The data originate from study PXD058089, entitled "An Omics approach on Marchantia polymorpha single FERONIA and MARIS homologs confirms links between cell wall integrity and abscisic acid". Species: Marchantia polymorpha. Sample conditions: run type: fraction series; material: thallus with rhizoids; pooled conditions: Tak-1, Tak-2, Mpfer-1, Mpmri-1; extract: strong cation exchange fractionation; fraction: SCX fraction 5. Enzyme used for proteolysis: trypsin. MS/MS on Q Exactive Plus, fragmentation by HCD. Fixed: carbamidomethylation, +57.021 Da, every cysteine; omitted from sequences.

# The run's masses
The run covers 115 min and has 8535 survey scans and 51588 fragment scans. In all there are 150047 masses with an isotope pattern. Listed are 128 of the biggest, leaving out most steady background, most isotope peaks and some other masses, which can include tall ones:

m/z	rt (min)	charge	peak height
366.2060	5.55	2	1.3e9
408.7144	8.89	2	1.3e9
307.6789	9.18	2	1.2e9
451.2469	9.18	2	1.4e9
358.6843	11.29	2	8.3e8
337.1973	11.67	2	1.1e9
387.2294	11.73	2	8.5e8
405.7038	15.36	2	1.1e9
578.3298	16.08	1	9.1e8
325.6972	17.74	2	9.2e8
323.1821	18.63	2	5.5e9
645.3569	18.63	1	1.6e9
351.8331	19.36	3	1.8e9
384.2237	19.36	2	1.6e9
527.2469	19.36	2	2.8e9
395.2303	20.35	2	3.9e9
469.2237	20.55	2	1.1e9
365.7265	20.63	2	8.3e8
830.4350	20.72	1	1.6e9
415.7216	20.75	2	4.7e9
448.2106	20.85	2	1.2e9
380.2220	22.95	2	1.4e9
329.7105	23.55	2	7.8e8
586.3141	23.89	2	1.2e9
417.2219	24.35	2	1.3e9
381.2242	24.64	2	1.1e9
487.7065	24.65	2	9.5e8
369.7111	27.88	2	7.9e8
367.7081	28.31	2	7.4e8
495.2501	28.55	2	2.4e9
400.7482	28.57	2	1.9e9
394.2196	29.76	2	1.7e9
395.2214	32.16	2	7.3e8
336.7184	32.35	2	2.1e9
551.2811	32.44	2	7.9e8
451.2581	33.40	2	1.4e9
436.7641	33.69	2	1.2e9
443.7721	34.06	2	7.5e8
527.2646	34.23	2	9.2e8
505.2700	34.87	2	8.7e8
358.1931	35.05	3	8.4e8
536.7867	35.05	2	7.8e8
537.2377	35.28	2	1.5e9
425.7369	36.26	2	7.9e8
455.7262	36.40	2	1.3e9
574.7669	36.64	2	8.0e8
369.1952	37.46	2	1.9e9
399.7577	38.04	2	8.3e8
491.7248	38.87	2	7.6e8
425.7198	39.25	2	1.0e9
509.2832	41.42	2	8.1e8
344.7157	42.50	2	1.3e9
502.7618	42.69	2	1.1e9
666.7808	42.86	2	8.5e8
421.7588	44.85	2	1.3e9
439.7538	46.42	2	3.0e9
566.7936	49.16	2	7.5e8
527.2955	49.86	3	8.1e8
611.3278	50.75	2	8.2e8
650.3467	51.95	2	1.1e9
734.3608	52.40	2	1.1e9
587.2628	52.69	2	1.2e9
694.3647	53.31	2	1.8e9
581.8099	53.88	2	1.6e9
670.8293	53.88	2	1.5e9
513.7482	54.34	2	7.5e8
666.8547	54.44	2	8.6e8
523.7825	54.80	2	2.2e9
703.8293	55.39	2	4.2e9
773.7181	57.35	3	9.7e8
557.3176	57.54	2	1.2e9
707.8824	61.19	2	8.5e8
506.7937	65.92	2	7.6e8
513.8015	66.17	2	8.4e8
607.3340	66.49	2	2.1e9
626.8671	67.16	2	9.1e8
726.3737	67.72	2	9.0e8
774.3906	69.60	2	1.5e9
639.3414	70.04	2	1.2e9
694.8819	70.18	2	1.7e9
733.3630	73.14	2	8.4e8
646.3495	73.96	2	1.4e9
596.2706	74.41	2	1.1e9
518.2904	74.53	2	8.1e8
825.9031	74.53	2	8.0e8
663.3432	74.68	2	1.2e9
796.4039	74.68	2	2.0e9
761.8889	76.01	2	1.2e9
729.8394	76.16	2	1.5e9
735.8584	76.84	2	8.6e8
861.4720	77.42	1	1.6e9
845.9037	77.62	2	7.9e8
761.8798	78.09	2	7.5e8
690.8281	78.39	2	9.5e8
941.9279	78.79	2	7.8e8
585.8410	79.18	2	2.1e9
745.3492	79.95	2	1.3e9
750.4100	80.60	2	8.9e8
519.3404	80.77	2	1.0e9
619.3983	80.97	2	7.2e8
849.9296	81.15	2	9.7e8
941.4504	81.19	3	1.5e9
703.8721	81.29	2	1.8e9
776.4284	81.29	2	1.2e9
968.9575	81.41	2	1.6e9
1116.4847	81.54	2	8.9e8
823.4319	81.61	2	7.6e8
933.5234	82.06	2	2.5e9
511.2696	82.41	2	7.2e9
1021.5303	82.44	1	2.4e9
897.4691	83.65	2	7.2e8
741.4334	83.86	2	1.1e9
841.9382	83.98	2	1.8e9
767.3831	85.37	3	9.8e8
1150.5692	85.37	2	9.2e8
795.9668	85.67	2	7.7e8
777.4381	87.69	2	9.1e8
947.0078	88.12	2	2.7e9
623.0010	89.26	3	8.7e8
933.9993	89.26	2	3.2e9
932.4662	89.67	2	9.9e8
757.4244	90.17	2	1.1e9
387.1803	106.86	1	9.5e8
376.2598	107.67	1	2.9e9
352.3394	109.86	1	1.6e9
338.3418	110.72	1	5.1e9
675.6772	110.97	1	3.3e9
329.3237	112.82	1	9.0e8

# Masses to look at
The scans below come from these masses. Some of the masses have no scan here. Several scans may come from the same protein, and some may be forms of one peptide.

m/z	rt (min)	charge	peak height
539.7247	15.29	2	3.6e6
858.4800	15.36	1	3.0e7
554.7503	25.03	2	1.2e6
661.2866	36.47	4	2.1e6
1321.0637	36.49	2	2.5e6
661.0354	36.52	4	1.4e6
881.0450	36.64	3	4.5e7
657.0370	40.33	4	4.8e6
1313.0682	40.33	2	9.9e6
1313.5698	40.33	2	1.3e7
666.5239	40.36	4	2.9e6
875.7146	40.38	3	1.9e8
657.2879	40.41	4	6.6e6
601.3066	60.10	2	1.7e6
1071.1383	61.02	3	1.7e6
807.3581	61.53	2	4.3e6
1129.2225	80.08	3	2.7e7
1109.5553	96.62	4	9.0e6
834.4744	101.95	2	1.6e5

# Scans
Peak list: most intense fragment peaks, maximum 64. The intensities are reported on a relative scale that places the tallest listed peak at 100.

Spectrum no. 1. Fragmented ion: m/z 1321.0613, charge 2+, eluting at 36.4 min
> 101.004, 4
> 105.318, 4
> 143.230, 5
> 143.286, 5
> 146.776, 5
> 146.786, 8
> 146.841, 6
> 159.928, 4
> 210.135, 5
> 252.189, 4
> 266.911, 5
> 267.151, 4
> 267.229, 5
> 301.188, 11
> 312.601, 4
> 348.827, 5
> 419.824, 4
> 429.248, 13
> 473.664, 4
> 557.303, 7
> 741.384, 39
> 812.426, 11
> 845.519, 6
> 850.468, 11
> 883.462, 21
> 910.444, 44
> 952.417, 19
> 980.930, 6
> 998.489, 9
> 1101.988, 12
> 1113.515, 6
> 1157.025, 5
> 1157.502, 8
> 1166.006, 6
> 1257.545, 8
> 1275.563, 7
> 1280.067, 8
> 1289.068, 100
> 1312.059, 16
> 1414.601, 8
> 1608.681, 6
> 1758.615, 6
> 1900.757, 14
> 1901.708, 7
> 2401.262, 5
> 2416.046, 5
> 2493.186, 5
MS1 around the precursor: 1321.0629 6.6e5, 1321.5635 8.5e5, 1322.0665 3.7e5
Explained peaks:
y3	301.188
y5	429.248
y7	557.303
y9	741.384
y10	812.426
y11	883.462
y12	998.489
y13	1113.515
y16	1414.601
y18	1608.681
y21 2+	952.417
y22 2+	980.930
y26 2+	1101.988
y27 2+	1166.006
b20	1900.757
y27-H2O 2+	1157.025
y27-NH3 2+	1157.502
precursor-CH4SO 2+	1289.068
precursor-H2O 2+	1312.059
Top candidate: M(+15.99)YQGGAGGPPTGHADDDDAAPSGAGAGPK
Estimated confidence: very strong

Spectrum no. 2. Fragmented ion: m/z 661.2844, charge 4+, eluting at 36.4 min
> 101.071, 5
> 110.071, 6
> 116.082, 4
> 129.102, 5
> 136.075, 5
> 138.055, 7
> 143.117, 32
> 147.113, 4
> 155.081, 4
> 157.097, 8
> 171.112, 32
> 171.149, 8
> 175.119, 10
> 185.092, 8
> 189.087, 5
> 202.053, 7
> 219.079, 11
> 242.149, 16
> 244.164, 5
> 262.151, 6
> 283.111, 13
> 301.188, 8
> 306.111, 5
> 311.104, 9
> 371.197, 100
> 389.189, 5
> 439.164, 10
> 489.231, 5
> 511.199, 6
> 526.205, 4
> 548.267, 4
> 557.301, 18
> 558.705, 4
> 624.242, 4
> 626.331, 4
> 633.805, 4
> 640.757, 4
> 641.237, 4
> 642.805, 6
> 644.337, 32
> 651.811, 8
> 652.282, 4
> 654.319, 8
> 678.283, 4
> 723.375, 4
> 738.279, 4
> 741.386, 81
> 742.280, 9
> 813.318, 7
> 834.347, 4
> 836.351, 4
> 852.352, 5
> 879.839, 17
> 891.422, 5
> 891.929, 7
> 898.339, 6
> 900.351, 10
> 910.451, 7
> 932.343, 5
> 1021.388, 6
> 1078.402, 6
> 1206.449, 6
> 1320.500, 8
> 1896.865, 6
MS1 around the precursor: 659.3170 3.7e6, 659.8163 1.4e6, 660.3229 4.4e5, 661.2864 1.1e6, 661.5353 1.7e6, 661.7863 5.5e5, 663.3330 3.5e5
Explained peaks:
y1	147.113
y2	244.164
y3	301.188
y7	557.301
y8	644.337
y9	741.386
y9 2+	371.197
b2	311.104
b3	439.164
b6	624.242
b8	738.279
b18 2+	879.839
y1-H2O	129.102
y8-H2O	626.331
y9-H2O	723.375
b17-H2O 2+	813.318
a2	283.111
internal-GP	155.081
internal-PS-CO	157.097
internal-PS	185.092
immonium Q	101.071
immonium H	110.071
immonium Y	136.075
Top candidate: M(+15.99)YQGGAGGPPTGHADDDDAAPSGAGAGPK as its M+1 isotope
Estimated confidence: strong

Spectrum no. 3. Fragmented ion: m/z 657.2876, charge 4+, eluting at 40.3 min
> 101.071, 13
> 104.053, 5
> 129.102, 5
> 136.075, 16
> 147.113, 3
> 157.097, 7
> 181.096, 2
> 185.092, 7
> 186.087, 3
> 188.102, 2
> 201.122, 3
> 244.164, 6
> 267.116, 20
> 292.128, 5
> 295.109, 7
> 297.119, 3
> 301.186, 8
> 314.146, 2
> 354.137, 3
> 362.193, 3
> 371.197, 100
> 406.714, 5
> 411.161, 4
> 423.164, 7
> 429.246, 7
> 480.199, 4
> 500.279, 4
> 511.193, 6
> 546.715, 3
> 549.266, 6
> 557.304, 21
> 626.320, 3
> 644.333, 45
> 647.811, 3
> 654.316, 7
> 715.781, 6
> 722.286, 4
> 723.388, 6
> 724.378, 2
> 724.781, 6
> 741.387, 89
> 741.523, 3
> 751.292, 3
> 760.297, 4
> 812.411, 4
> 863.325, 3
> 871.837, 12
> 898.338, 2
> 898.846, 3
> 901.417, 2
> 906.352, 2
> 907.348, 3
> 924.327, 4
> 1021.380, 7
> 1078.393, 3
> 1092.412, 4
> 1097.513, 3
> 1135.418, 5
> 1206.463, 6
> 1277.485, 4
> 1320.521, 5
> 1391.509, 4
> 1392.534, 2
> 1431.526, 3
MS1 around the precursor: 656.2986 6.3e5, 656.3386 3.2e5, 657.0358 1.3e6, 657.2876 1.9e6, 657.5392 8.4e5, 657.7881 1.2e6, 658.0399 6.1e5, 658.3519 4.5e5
Explained peaks:
y1	147.113
y2	244.164
y3	301.186
y5	429.246
y6	500.279
y7	557.304
y8	644.333
y9	741.387
y9 2+	371.197
y10	812.411
y10 2+	406.714
b2	295.109
b3	423.164
b8	722.286
b18 2+	871.837
b19 2+	907.348
y1-H2O	129.102
y8-H2O	626.320
y9-H2O	723.388
y9-H2O 2+	362.193
b18-NH3 2+	863.325
b19-H2O 2+	898.338
b19-NH3 2+	898.846
a2	267.116
internal-PS-CO	157.097
internal-PS	185.092
internal-QG	186.087
internal-YQ	292.128
internal-QGGA	314.146
immonium Q	101.071
immonium M	104.053
immonium Y	136.075
Top candidate: MYQGGAGGPPTGHADDDDAAPSGAGAGPK as its M+1 isotope
Estimated confidence: very strong

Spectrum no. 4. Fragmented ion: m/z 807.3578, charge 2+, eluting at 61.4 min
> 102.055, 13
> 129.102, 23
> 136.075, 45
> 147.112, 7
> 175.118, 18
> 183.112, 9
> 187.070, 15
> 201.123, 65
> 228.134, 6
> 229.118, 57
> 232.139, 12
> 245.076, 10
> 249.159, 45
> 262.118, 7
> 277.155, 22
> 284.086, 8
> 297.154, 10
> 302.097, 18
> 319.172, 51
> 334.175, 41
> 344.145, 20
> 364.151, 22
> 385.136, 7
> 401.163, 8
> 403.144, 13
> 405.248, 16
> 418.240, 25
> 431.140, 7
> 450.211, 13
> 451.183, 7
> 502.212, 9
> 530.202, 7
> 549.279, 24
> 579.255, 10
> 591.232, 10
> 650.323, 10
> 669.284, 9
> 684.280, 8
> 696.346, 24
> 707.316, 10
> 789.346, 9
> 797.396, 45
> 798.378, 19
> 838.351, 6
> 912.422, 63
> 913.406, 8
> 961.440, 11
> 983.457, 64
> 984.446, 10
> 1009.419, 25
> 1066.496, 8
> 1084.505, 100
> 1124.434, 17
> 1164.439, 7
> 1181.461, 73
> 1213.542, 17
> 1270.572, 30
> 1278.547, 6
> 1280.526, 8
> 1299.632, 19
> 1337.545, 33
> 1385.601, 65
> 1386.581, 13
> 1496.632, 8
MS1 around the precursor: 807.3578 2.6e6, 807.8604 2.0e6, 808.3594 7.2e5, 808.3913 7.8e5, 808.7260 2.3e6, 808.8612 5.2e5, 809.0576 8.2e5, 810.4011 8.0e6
Explained peaks:
y1	175.118
y2	232.139
y3	319.172
y4	418.240
y5	549.279
y6	696.346
y7	797.396
y8	912.422
y9	983.457
y10	1084.505
y11	1213.542
y12	1270.572
y13	1385.601
b2	229.118
b3	344.145
b4	401.163
b5	530.202
y10-H2O	1066.496
y14-H2O	1496.632
b7-H2O	684.280
a2	201.123
a5	502.212
internal-GE	187.070
internal-ED	245.076
internal-EDG-H2O	284.086
internal-EDG	302.097
internal-DTF	364.151
internal-DGET	403.144
internal-EDGE	431.140
immonium E	102.055
Top candidate: VEDGETADTFMVSGR
Estimated confidence: very strong

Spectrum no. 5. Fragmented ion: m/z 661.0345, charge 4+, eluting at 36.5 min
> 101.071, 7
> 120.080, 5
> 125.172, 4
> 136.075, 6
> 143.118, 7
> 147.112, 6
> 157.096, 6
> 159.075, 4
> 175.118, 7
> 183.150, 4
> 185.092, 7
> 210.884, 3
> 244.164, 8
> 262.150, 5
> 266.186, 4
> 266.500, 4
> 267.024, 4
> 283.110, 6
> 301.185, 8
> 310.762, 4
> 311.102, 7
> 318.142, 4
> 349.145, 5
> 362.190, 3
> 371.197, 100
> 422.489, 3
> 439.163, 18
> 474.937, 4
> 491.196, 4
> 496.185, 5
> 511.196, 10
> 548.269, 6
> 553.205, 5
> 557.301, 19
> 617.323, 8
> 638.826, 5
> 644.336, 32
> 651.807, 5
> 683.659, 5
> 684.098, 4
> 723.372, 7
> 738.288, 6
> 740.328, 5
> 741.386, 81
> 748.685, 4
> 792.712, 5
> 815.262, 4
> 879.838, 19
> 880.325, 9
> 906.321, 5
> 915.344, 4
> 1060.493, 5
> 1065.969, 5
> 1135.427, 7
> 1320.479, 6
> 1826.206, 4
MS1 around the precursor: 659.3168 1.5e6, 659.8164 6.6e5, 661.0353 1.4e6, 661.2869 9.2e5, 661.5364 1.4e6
Same neutral mass as scan 1, at another charge and at about the same time. Recurring here: scan 1's y3, y7 and y9.
Explained peaks:
y1	147.112
y2	244.164
y3	301.185
y7	557.301
y8	644.336
y9	741.386
y9 2+	371.197
b2	311.102
b3	439.163
b4	496.185
b5	553.205
b8	738.288
b18 2+	879.838
b19 2+	915.344
y9-H2O	723.372
y9-H2O 2+	362.190
a2	283.110
internal-PS-CO	157.096
internal-TG	159.075
internal-PS	185.092
immonium Q	101.071
immonium Y	136.075
Top candidate: M(+15.99)YQGGAGGPPTGHADDDDAAPSGAGAGPK
Estimated confidence: strong

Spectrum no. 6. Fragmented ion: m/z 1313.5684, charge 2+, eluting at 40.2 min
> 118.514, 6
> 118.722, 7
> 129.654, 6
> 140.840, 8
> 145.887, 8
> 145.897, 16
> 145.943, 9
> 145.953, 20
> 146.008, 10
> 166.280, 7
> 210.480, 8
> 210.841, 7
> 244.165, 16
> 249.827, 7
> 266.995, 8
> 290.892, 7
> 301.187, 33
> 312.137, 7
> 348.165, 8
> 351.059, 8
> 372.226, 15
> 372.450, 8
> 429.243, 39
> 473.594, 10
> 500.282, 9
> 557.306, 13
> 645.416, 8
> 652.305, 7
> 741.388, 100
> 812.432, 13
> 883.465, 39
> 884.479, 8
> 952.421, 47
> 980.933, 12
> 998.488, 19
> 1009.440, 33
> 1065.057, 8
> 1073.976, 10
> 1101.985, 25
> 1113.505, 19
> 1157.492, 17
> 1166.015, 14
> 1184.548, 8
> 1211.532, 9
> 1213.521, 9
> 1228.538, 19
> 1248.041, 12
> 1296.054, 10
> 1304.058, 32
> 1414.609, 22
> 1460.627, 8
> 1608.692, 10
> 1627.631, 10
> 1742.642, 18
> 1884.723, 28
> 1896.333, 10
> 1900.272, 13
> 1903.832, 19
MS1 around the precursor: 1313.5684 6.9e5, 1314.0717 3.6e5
Explained peaks:
y2	244.165
y3	301.187
y4	372.226
y5	429.243
y6	500.282
y7	557.306
y9	741.388
y10	812.432
y11	883.465
y12	998.488
y13	1113.505
y14	1228.538
y16	1414.609
y18	1608.692
y21	1903.832
y21 2+	952.421
y22 2+	980.933
y23 2+	1009.440
y26 2+	1101.985
y27 2+	1166.015
b13	1211.532
b17	1627.631
b18	1742.642
b20	1884.723
y27-NH3 2+	1157.492
precursor-H2O 2+	1304.058
Top candidate: MYQGGAGGPPTGHADDDDAAPSGAGAGPK as its M+1 isotope
Estimated confidence: very strong

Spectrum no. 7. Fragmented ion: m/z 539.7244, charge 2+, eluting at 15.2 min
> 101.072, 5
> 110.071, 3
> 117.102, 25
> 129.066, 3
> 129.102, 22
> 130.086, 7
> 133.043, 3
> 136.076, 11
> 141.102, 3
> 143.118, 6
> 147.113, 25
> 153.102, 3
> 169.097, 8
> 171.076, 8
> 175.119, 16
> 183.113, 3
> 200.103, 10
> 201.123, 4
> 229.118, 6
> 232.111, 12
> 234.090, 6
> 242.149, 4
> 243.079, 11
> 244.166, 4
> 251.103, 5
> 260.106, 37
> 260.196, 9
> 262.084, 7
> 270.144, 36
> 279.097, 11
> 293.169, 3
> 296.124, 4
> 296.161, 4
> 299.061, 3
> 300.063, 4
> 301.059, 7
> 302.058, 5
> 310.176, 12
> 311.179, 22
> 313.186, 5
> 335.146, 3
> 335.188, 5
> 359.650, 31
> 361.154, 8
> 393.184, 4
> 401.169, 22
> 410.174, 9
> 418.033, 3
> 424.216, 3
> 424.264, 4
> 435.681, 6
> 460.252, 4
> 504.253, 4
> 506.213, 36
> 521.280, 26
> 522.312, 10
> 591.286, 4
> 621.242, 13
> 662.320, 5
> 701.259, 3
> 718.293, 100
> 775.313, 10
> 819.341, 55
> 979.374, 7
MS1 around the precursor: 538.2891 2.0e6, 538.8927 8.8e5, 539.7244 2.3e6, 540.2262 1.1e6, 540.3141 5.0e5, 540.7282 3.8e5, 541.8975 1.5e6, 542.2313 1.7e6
Explained peaks:
y1	175.119
y2	335.146
y4	506.213
y5	621.242
y6	718.293
y6 2+	359.650
y7	819.341
y7 2+	410.174
y8	979.374
b2	260.106
b3	361.154
y7-H2O 2+	401.169
a2	232.111
internal-CT-CO	234.090
internal-CT	262.084
immonium C(cam)	133.043
Top candidate: VCTPDGNCR
Estimated confidence: very strong

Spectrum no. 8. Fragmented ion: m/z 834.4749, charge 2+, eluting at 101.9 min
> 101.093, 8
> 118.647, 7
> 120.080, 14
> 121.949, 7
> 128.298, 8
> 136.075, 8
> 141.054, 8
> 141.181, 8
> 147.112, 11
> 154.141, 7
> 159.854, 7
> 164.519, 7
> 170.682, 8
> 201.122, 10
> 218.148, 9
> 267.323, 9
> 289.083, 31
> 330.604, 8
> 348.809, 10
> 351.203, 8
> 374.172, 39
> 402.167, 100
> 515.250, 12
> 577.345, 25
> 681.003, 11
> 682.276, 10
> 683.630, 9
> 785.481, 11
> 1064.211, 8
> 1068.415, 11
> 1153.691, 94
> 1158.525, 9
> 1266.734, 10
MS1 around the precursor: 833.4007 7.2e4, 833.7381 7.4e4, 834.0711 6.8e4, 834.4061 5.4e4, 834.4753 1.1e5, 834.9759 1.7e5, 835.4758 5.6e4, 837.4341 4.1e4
Explained peaks:
y1	147.112
y2	218.148
y7	785.481
y11	1153.691
y11 2+	577.345
b2	289.083
b3	402.167
b4	515.250
y2-NH3	201.122
a3	374.172
Top candidate: (+42.01)-MDLLPGTILQNVLAK
Estimated confidence: strong

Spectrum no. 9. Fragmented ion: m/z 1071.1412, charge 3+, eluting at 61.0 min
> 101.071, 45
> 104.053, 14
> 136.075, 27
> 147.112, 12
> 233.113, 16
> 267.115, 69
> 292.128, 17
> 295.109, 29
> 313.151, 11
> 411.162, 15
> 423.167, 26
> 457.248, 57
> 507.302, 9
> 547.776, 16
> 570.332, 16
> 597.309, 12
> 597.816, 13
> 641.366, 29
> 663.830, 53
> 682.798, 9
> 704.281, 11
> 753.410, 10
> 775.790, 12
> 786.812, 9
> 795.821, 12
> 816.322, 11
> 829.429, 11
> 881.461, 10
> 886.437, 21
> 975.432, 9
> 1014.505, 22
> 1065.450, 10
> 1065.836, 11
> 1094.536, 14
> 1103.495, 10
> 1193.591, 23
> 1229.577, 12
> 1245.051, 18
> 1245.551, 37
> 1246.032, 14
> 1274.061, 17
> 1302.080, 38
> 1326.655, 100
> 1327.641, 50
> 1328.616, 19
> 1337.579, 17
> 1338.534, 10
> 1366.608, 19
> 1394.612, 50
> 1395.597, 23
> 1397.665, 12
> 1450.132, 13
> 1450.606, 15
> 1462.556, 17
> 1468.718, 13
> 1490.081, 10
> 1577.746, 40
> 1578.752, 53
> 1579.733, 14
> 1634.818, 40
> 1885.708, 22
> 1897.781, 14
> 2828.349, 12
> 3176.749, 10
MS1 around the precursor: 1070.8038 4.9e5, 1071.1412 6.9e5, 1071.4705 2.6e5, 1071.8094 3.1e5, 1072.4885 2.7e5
Explained peaks:
y2	233.113
y7	829.429
y8	886.437
y10	1014.505
y13	1229.577
y14	1326.655
y14 2+	663.830
y15	1397.665
y16	1468.718
y26 2+	1245.051
y28 2+	1302.080
y29 2+	1337.579
y31 2+	1394.612
b2	295.109
b3	423.167
y32-NH3 2+	1450.132
b8-H2O	704.281
a2	267.115
internal-YQ	292.128
internal-APSG	313.151
immonium Q	101.071
immonium M	104.053
immonium Y	136.075
y26 2+ 13C	1245.551
Top candidate: MYQGGAGGPPTGHADDDDAAPSGAGAGPKIEEVD as its M+1 isotope
Estimated confidence: strong

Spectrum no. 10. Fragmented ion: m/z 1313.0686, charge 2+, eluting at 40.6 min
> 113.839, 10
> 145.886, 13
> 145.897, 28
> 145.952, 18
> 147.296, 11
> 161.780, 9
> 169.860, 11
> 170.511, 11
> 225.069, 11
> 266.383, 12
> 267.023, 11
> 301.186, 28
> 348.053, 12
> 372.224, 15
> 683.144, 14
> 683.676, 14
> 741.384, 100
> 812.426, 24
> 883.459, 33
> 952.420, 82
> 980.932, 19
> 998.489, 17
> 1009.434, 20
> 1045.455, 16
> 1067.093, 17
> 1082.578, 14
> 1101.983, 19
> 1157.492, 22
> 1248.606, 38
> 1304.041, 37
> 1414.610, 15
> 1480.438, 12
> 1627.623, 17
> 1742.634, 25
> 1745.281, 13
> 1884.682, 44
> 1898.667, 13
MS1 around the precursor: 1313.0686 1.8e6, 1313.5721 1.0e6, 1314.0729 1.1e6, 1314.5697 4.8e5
Relative to scan 1, the neutral mass is about 15.99 Da lighter. Shared peaks include that scan's y9, y10, y11, y12, y16, y21 2+, y22 2+ and y26 2+.
Explained peaks:
y3	301.186
y4	372.224
y9	741.384
y10	812.426
y11	883.459
y12	998.489
y16	1414.610
y21 2+	952.420
y22 2+	980.932
y23 2+	1009.434
y26 2+	1101.983
b17	1627.623
y27-NH3 2+	1157.492
precursor-H2O 2+	1304.041
Top candidate: MYQGGAGGPPTGHADDDDAAPSGAGAGPK
Estimated confidence: strong

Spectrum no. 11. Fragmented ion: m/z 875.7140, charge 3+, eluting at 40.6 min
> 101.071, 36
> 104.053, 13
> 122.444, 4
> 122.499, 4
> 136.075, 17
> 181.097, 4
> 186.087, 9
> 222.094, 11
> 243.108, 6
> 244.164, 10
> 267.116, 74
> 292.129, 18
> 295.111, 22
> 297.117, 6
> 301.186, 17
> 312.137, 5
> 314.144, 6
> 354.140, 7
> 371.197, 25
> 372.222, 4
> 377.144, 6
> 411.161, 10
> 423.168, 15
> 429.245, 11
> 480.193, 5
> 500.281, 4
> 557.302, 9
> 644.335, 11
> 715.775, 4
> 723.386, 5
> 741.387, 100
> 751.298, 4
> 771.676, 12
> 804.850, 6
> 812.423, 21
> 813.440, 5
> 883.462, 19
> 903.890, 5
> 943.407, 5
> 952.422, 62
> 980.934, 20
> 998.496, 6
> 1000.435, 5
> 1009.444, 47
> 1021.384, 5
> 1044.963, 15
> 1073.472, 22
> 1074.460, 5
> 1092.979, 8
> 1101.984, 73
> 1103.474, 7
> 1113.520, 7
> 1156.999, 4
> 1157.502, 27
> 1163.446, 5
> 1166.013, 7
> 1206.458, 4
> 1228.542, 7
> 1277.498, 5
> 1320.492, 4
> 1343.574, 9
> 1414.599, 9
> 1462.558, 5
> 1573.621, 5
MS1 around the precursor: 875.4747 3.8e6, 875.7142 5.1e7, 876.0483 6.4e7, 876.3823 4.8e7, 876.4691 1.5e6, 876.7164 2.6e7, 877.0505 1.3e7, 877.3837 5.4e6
The same neutral mass as scan 10, in a different charge state and at about the same time. Shared peaks include scan 10's y10, y11, y12, y16, y21 2+, y22 2+, y23 2+ and y26 2+.
Explained peaks:
y2	244.164
y3	301.186
y4	372.222
y5	429.245
y6	500.281
y7	557.302
y8	644.335
y9	741.387
y9 2+	371.197
y10	812.423
y11	883.462
y12	998.496
y13	1113.520
y14	1228.542
y15	1343.574
y16	1414.599
y18 2+	804.850
y20 2+	903.890
y21 2+	952.422
y22 2+	980.934
y23 2+	1009.444
y24 2+	1044.963
y25 2+	1073.472
y26 2+	1101.984
y27 2+	1166.013
b2	295.111
b3	423.168
b4	480.193
b12	1074.460
y26-H2O 2+	1092.979
y27-H2O 2+	1156.999
y27-NH3 2+	1157.502
a2	267.116
internal-QG	186.087
internal-QGG	243.108
internal-YQ	292.129
internal-QGGA	314.144
immonium Q	101.071
immonium M	104.053
immonium Y	136.075
Top candidate: MYQGGAGGPPTGHADDDDAAPSGAGAGPK
Estimated confidence: very strong

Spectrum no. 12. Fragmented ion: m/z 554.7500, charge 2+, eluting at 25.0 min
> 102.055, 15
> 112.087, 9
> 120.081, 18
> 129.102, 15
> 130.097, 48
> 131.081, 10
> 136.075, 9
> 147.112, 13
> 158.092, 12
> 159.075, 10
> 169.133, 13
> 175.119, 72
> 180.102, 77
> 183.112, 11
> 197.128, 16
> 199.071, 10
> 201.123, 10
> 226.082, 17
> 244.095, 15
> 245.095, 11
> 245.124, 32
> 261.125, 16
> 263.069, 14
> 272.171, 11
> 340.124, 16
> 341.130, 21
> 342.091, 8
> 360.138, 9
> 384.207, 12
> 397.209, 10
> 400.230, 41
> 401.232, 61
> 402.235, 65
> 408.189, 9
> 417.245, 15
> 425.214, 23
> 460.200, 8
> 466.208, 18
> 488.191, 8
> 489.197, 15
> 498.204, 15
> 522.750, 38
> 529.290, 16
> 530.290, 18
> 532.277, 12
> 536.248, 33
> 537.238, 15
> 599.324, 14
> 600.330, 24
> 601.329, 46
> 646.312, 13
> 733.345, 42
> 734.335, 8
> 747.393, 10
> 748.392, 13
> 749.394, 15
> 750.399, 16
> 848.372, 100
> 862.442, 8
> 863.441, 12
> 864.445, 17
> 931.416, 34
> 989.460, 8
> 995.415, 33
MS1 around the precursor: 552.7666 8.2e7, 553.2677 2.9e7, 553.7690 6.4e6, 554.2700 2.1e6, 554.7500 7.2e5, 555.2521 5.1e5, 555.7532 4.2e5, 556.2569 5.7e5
Explained peaks:
y1	175.119
y3	417.245
y4	532.277
y5	646.312
y6	733.345
y7	848.372
y8	995.415
y8 2+	498.204
b2	261.125
y1-NH3	158.092
y8-CH4SO	931.416
y8-CH4SO 2+	466.208
y8-H2O 2+	489.197
b2-CH4SO	197.128
precursor-CH4SO 2+	522.750
immonium E	102.055
immonium R-NH3	112.087
Top candidate: IM(+15.99)DSNDLER
Estimated confidence: very strong

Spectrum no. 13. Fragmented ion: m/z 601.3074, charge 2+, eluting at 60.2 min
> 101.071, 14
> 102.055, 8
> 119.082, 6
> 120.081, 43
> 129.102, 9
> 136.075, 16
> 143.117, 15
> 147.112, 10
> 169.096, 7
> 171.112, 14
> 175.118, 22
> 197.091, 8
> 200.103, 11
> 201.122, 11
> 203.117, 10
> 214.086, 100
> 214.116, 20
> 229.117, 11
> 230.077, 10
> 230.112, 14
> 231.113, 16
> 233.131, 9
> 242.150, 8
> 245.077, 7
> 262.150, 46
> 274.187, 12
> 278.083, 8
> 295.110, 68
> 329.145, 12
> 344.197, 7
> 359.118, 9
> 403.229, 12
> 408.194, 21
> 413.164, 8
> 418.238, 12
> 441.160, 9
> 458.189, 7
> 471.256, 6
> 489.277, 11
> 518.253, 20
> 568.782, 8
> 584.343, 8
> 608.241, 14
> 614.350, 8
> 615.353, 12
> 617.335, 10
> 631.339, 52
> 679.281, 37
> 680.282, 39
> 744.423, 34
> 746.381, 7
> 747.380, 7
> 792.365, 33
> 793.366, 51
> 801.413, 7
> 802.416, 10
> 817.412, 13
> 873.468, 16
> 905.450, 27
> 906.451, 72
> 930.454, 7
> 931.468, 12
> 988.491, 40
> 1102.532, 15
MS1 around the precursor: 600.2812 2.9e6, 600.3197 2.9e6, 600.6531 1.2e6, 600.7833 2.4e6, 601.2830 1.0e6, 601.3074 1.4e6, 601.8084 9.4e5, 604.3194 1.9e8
Explained peaks:
y1	175.118
y2	274.187
y3	403.229
y4	518.253
y5	631.339
y6	744.423
y7	873.468
y8	988.491
y9	1102.532
b2	214.116
b3	329.145
b4	458.189
b2-NH3	197.091
b4-NH3	441.160
internal-NDE	359.118
immonium E	102.055
Top candidate: VNDEIIDEVR
Estimated confidence: very strong
Probably co-isolated: FM(+15.99)IIACADSR, charge 2, m/z 600.28; its peaks: y2 262.150, b2 295.110, b3 408.194, y5 608.241, y6 679.281, y7 792.365, y8 905.450

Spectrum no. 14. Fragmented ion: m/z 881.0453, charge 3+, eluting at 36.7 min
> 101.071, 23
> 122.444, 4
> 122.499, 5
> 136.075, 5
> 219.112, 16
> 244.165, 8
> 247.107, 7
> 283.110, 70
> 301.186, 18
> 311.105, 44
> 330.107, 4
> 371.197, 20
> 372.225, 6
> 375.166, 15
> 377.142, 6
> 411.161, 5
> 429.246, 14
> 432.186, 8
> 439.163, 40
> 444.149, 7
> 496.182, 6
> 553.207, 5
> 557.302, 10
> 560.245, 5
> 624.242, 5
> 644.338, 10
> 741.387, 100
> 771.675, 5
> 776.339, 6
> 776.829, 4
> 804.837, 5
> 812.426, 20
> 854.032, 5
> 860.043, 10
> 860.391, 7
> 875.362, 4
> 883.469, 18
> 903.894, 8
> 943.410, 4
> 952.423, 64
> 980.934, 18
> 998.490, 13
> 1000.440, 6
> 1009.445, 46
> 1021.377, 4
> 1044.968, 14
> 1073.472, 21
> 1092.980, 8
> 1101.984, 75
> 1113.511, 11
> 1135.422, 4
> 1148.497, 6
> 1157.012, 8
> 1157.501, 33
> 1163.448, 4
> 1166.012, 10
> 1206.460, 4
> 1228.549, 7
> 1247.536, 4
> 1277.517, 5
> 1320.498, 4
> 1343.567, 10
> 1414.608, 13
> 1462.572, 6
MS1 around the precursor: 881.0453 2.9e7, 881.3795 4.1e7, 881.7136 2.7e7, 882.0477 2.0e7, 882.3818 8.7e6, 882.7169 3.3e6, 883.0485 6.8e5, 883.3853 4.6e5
Same neutral mass as scan 5, at another charge and at about the same time. Recurring here: scan 5's b4, b5, y2, y3, y7, y8, y9 and y9 2+.
Explained peaks:
y2	244.165
y3	301.186
y4	372.225
y5	429.246
y7	557.302
y8	644.338
y9	741.387
y9 2+	371.197
y10	812.426
y11	883.469
y12	998.490
y13	1113.511
y14	1228.549
y15	1343.567
y16	1414.608
y17 2+	776.339
y18 2+	804.837
y20 2+	903.894
y21 2+	952.423
y22 2+	980.934
y23 2+	1009.445
y24 2+	1044.968
y25 2+	1073.472
y26 2+	1101.984
y27 2+	1166.012
y28 2+	1247.536
b2	311.105
b3	439.163
b4	496.182
b5	553.207
b6	624.242
y21-H2O 2+	943.410
y23-H2O 2+	1000.440
y26-H2O 2+	1092.980
y27-H2O 2+	1157.012
y27-NH3 2+	1157.501
b2-CH4SO	247.107
b3-CH4SO	375.166
b4-CH4SO	432.186
b6-CH4SO	560.245
a2	283.110
precursor-NH3 3+	875.362
immonium Q	101.071
immonium Y	136.075
Top candidate: M(+15.99)YQGGAGGPPTGHADDDDAAPSGAGAGPK
Estimated confidence: very strong

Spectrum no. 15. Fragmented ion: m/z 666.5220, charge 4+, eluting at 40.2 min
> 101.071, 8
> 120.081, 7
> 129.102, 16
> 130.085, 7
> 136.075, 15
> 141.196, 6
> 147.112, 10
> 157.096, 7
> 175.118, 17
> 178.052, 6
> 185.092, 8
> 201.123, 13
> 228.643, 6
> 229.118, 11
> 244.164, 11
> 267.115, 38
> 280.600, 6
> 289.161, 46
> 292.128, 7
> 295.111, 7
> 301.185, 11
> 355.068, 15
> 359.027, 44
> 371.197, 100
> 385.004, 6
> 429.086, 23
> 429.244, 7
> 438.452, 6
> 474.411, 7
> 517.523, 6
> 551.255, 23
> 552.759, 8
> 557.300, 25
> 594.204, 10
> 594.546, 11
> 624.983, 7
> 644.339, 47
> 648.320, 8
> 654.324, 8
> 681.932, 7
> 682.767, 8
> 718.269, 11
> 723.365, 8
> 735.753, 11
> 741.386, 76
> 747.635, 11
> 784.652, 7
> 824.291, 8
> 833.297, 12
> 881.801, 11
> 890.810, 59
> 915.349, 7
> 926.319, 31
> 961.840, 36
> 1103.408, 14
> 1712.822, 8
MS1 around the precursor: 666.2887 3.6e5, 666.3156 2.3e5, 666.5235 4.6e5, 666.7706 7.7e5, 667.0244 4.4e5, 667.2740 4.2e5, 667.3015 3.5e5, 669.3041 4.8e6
Explained peaks:
y1	147.112
y2	244.164
y3	301.185
y5	429.244
y7	557.300
y8	644.339
y9	741.386
y9 2+	371.197
y26 3+	747.635
b2	295.111
b15 2+	718.269
b17 2+	833.297
b18 2+	890.810
b19 2+	926.319
b20 2+	961.840
y1-H2O	129.102
y1-NH3	130.085
y9-H2O	723.365
b17-H2O 2+	824.291
b18-H2O 2+	881.801
a2	267.115
internal-PS-CO	157.096
internal-PS	185.092
internal-YQ	292.128
immonium Q	101.071
immonium Y	136.075
Top candidate: MYQGGAGGPPTGHADDDDAAPSGAGAGPK, carrying a calcium ion in place of two protons (+37.947 Da) at an undetermined site
Estimated confidence: weak

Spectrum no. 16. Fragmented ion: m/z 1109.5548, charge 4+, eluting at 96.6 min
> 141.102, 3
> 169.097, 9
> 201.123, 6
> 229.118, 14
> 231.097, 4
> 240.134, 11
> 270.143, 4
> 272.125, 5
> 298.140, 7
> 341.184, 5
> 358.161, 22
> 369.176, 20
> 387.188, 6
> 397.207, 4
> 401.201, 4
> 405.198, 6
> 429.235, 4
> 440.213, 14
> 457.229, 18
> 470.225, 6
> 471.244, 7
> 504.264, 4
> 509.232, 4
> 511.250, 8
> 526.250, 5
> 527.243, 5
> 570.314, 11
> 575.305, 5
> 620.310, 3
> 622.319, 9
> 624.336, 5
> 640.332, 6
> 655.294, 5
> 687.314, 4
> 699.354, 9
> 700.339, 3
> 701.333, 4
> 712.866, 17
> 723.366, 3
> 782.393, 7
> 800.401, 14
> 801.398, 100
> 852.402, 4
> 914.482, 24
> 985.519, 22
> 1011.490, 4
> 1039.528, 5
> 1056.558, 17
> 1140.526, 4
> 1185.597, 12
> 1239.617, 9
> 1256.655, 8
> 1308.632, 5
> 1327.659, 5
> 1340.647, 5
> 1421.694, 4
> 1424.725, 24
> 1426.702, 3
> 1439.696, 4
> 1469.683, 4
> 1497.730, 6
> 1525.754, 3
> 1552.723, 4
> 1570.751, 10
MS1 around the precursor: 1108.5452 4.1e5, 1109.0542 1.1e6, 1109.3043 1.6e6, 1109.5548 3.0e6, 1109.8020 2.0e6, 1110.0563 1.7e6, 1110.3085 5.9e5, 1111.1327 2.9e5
Explained peaks: no assignments
Top candidate: no peptide assigned

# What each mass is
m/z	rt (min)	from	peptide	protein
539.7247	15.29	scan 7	VCTPDGNCR	Tr-type G domain-containing protein (A0A176VMC3)
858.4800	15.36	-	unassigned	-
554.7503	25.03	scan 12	IM(+15.99)DSNDLER	Tr-type G domain-containing protein (A0A176VMC3)
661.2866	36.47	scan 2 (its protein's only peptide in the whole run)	M(+15.99)YQGGAGGPPTGHADDDDAAPSGAGAGPK as its M+1 isotope	Uncharacterized protein (A0A176WEL9) (rests on one peptide)
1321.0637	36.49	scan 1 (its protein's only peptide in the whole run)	M(+15.99)YQGGAGGPPTGHADDDDAAPSGAGAGPK	Uncharacterized protein (A0A176WEL9) (rests on one peptide)
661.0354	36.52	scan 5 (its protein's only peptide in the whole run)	M(+15.99)YQGGAGGPPTGHADDDDAAPSGAGAGPK	Uncharacterized protein (A0A176WEL9) (rests on one peptide)
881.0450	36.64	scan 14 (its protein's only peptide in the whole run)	M(+15.99)YQGGAGGPPTGHADDDDAAPSGAGAGPK	Uncharacterized protein (A0A176WEL9) (rests on one peptide)
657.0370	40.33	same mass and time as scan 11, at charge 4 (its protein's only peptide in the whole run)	MYQGGAGGPPTGHADDDDAAPSGAGAGPK	Uncharacterized protein (A0A176WEL9) (rests on one peptide)
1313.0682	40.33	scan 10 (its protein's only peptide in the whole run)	MYQGGAGGPPTGHADDDDAAPSGAGAGPK	Uncharacterized protein (A0A176WEL9) (rests on one peptide)
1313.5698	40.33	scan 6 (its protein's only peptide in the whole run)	MYQGGAGGPPTGHADDDDAAPSGAGAGPK as its M+1 isotope	Uncharacterized protein (A0A176WEL9) (rests on one peptide)
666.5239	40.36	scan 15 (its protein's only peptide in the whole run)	MYQGGAGGPPTGHADDDDAAPSGAGAGPK, carrying a calcium ion in place of two protons (+37.947 Da) at an undetermined site (only a guess)	Uncharacterized protein (A0A176WEL9), if the peptide is right (rests on one peptide)
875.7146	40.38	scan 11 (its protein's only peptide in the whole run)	MYQGGAGGPPTGHADDDDAAPSGAGAGPK	Uncharacterized protein (A0A176WEL9) (rests on one peptide)
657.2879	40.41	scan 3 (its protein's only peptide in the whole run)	MYQGGAGGPPTGHADDDDAAPSGAGAGPK as its M+1 isotope	Uncharacterized protein (A0A176WEL9) (rests on one peptide)
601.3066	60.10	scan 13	VNDEIIDEVR	F-box domain-containing protein (A0A176WLG0)
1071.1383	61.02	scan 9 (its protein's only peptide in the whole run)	MYQGGAGGPPTGHADDDDAAPSGAGAGPKIEEVD as its M+1 isotope	Uncharacterized protein (A0A176WEL9) (rests on one peptide)
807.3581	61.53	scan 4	VEDGETADTFMVSGR	Tr-type G domain-containing protein (A0A176VMC3)
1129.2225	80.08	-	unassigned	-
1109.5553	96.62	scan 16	unassigned	-
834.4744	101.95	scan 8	(+42.01)-MDLLPGTILQNVLAK	F-box domain-containing protein (A0A176WLG0)

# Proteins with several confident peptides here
- Scans 1, 2, 3, 5, 6, 9, 10, 11 and 14: 2 peptides of Uncharacterized protein (AXG93_3384s1240, A0A176WEL9). These scans cover residues 688-721 of its 721 residues. Scan 15 may belong here too.
- Scans 4, 7 and 12: 3 peptides of Tr-type G domain-containing protein (AXG93_3661s1100, A0A176VMC3). These scans cover residues 134-142, 331-339 and 439-453 of its 737 residues.
- Scans 8 and 13: 2 peptides of F-box domain-containing protein (AXG93_3822s1190, A0A176WLG0). These scans cover residues 1-15 and 363-372 of its 1031 residues.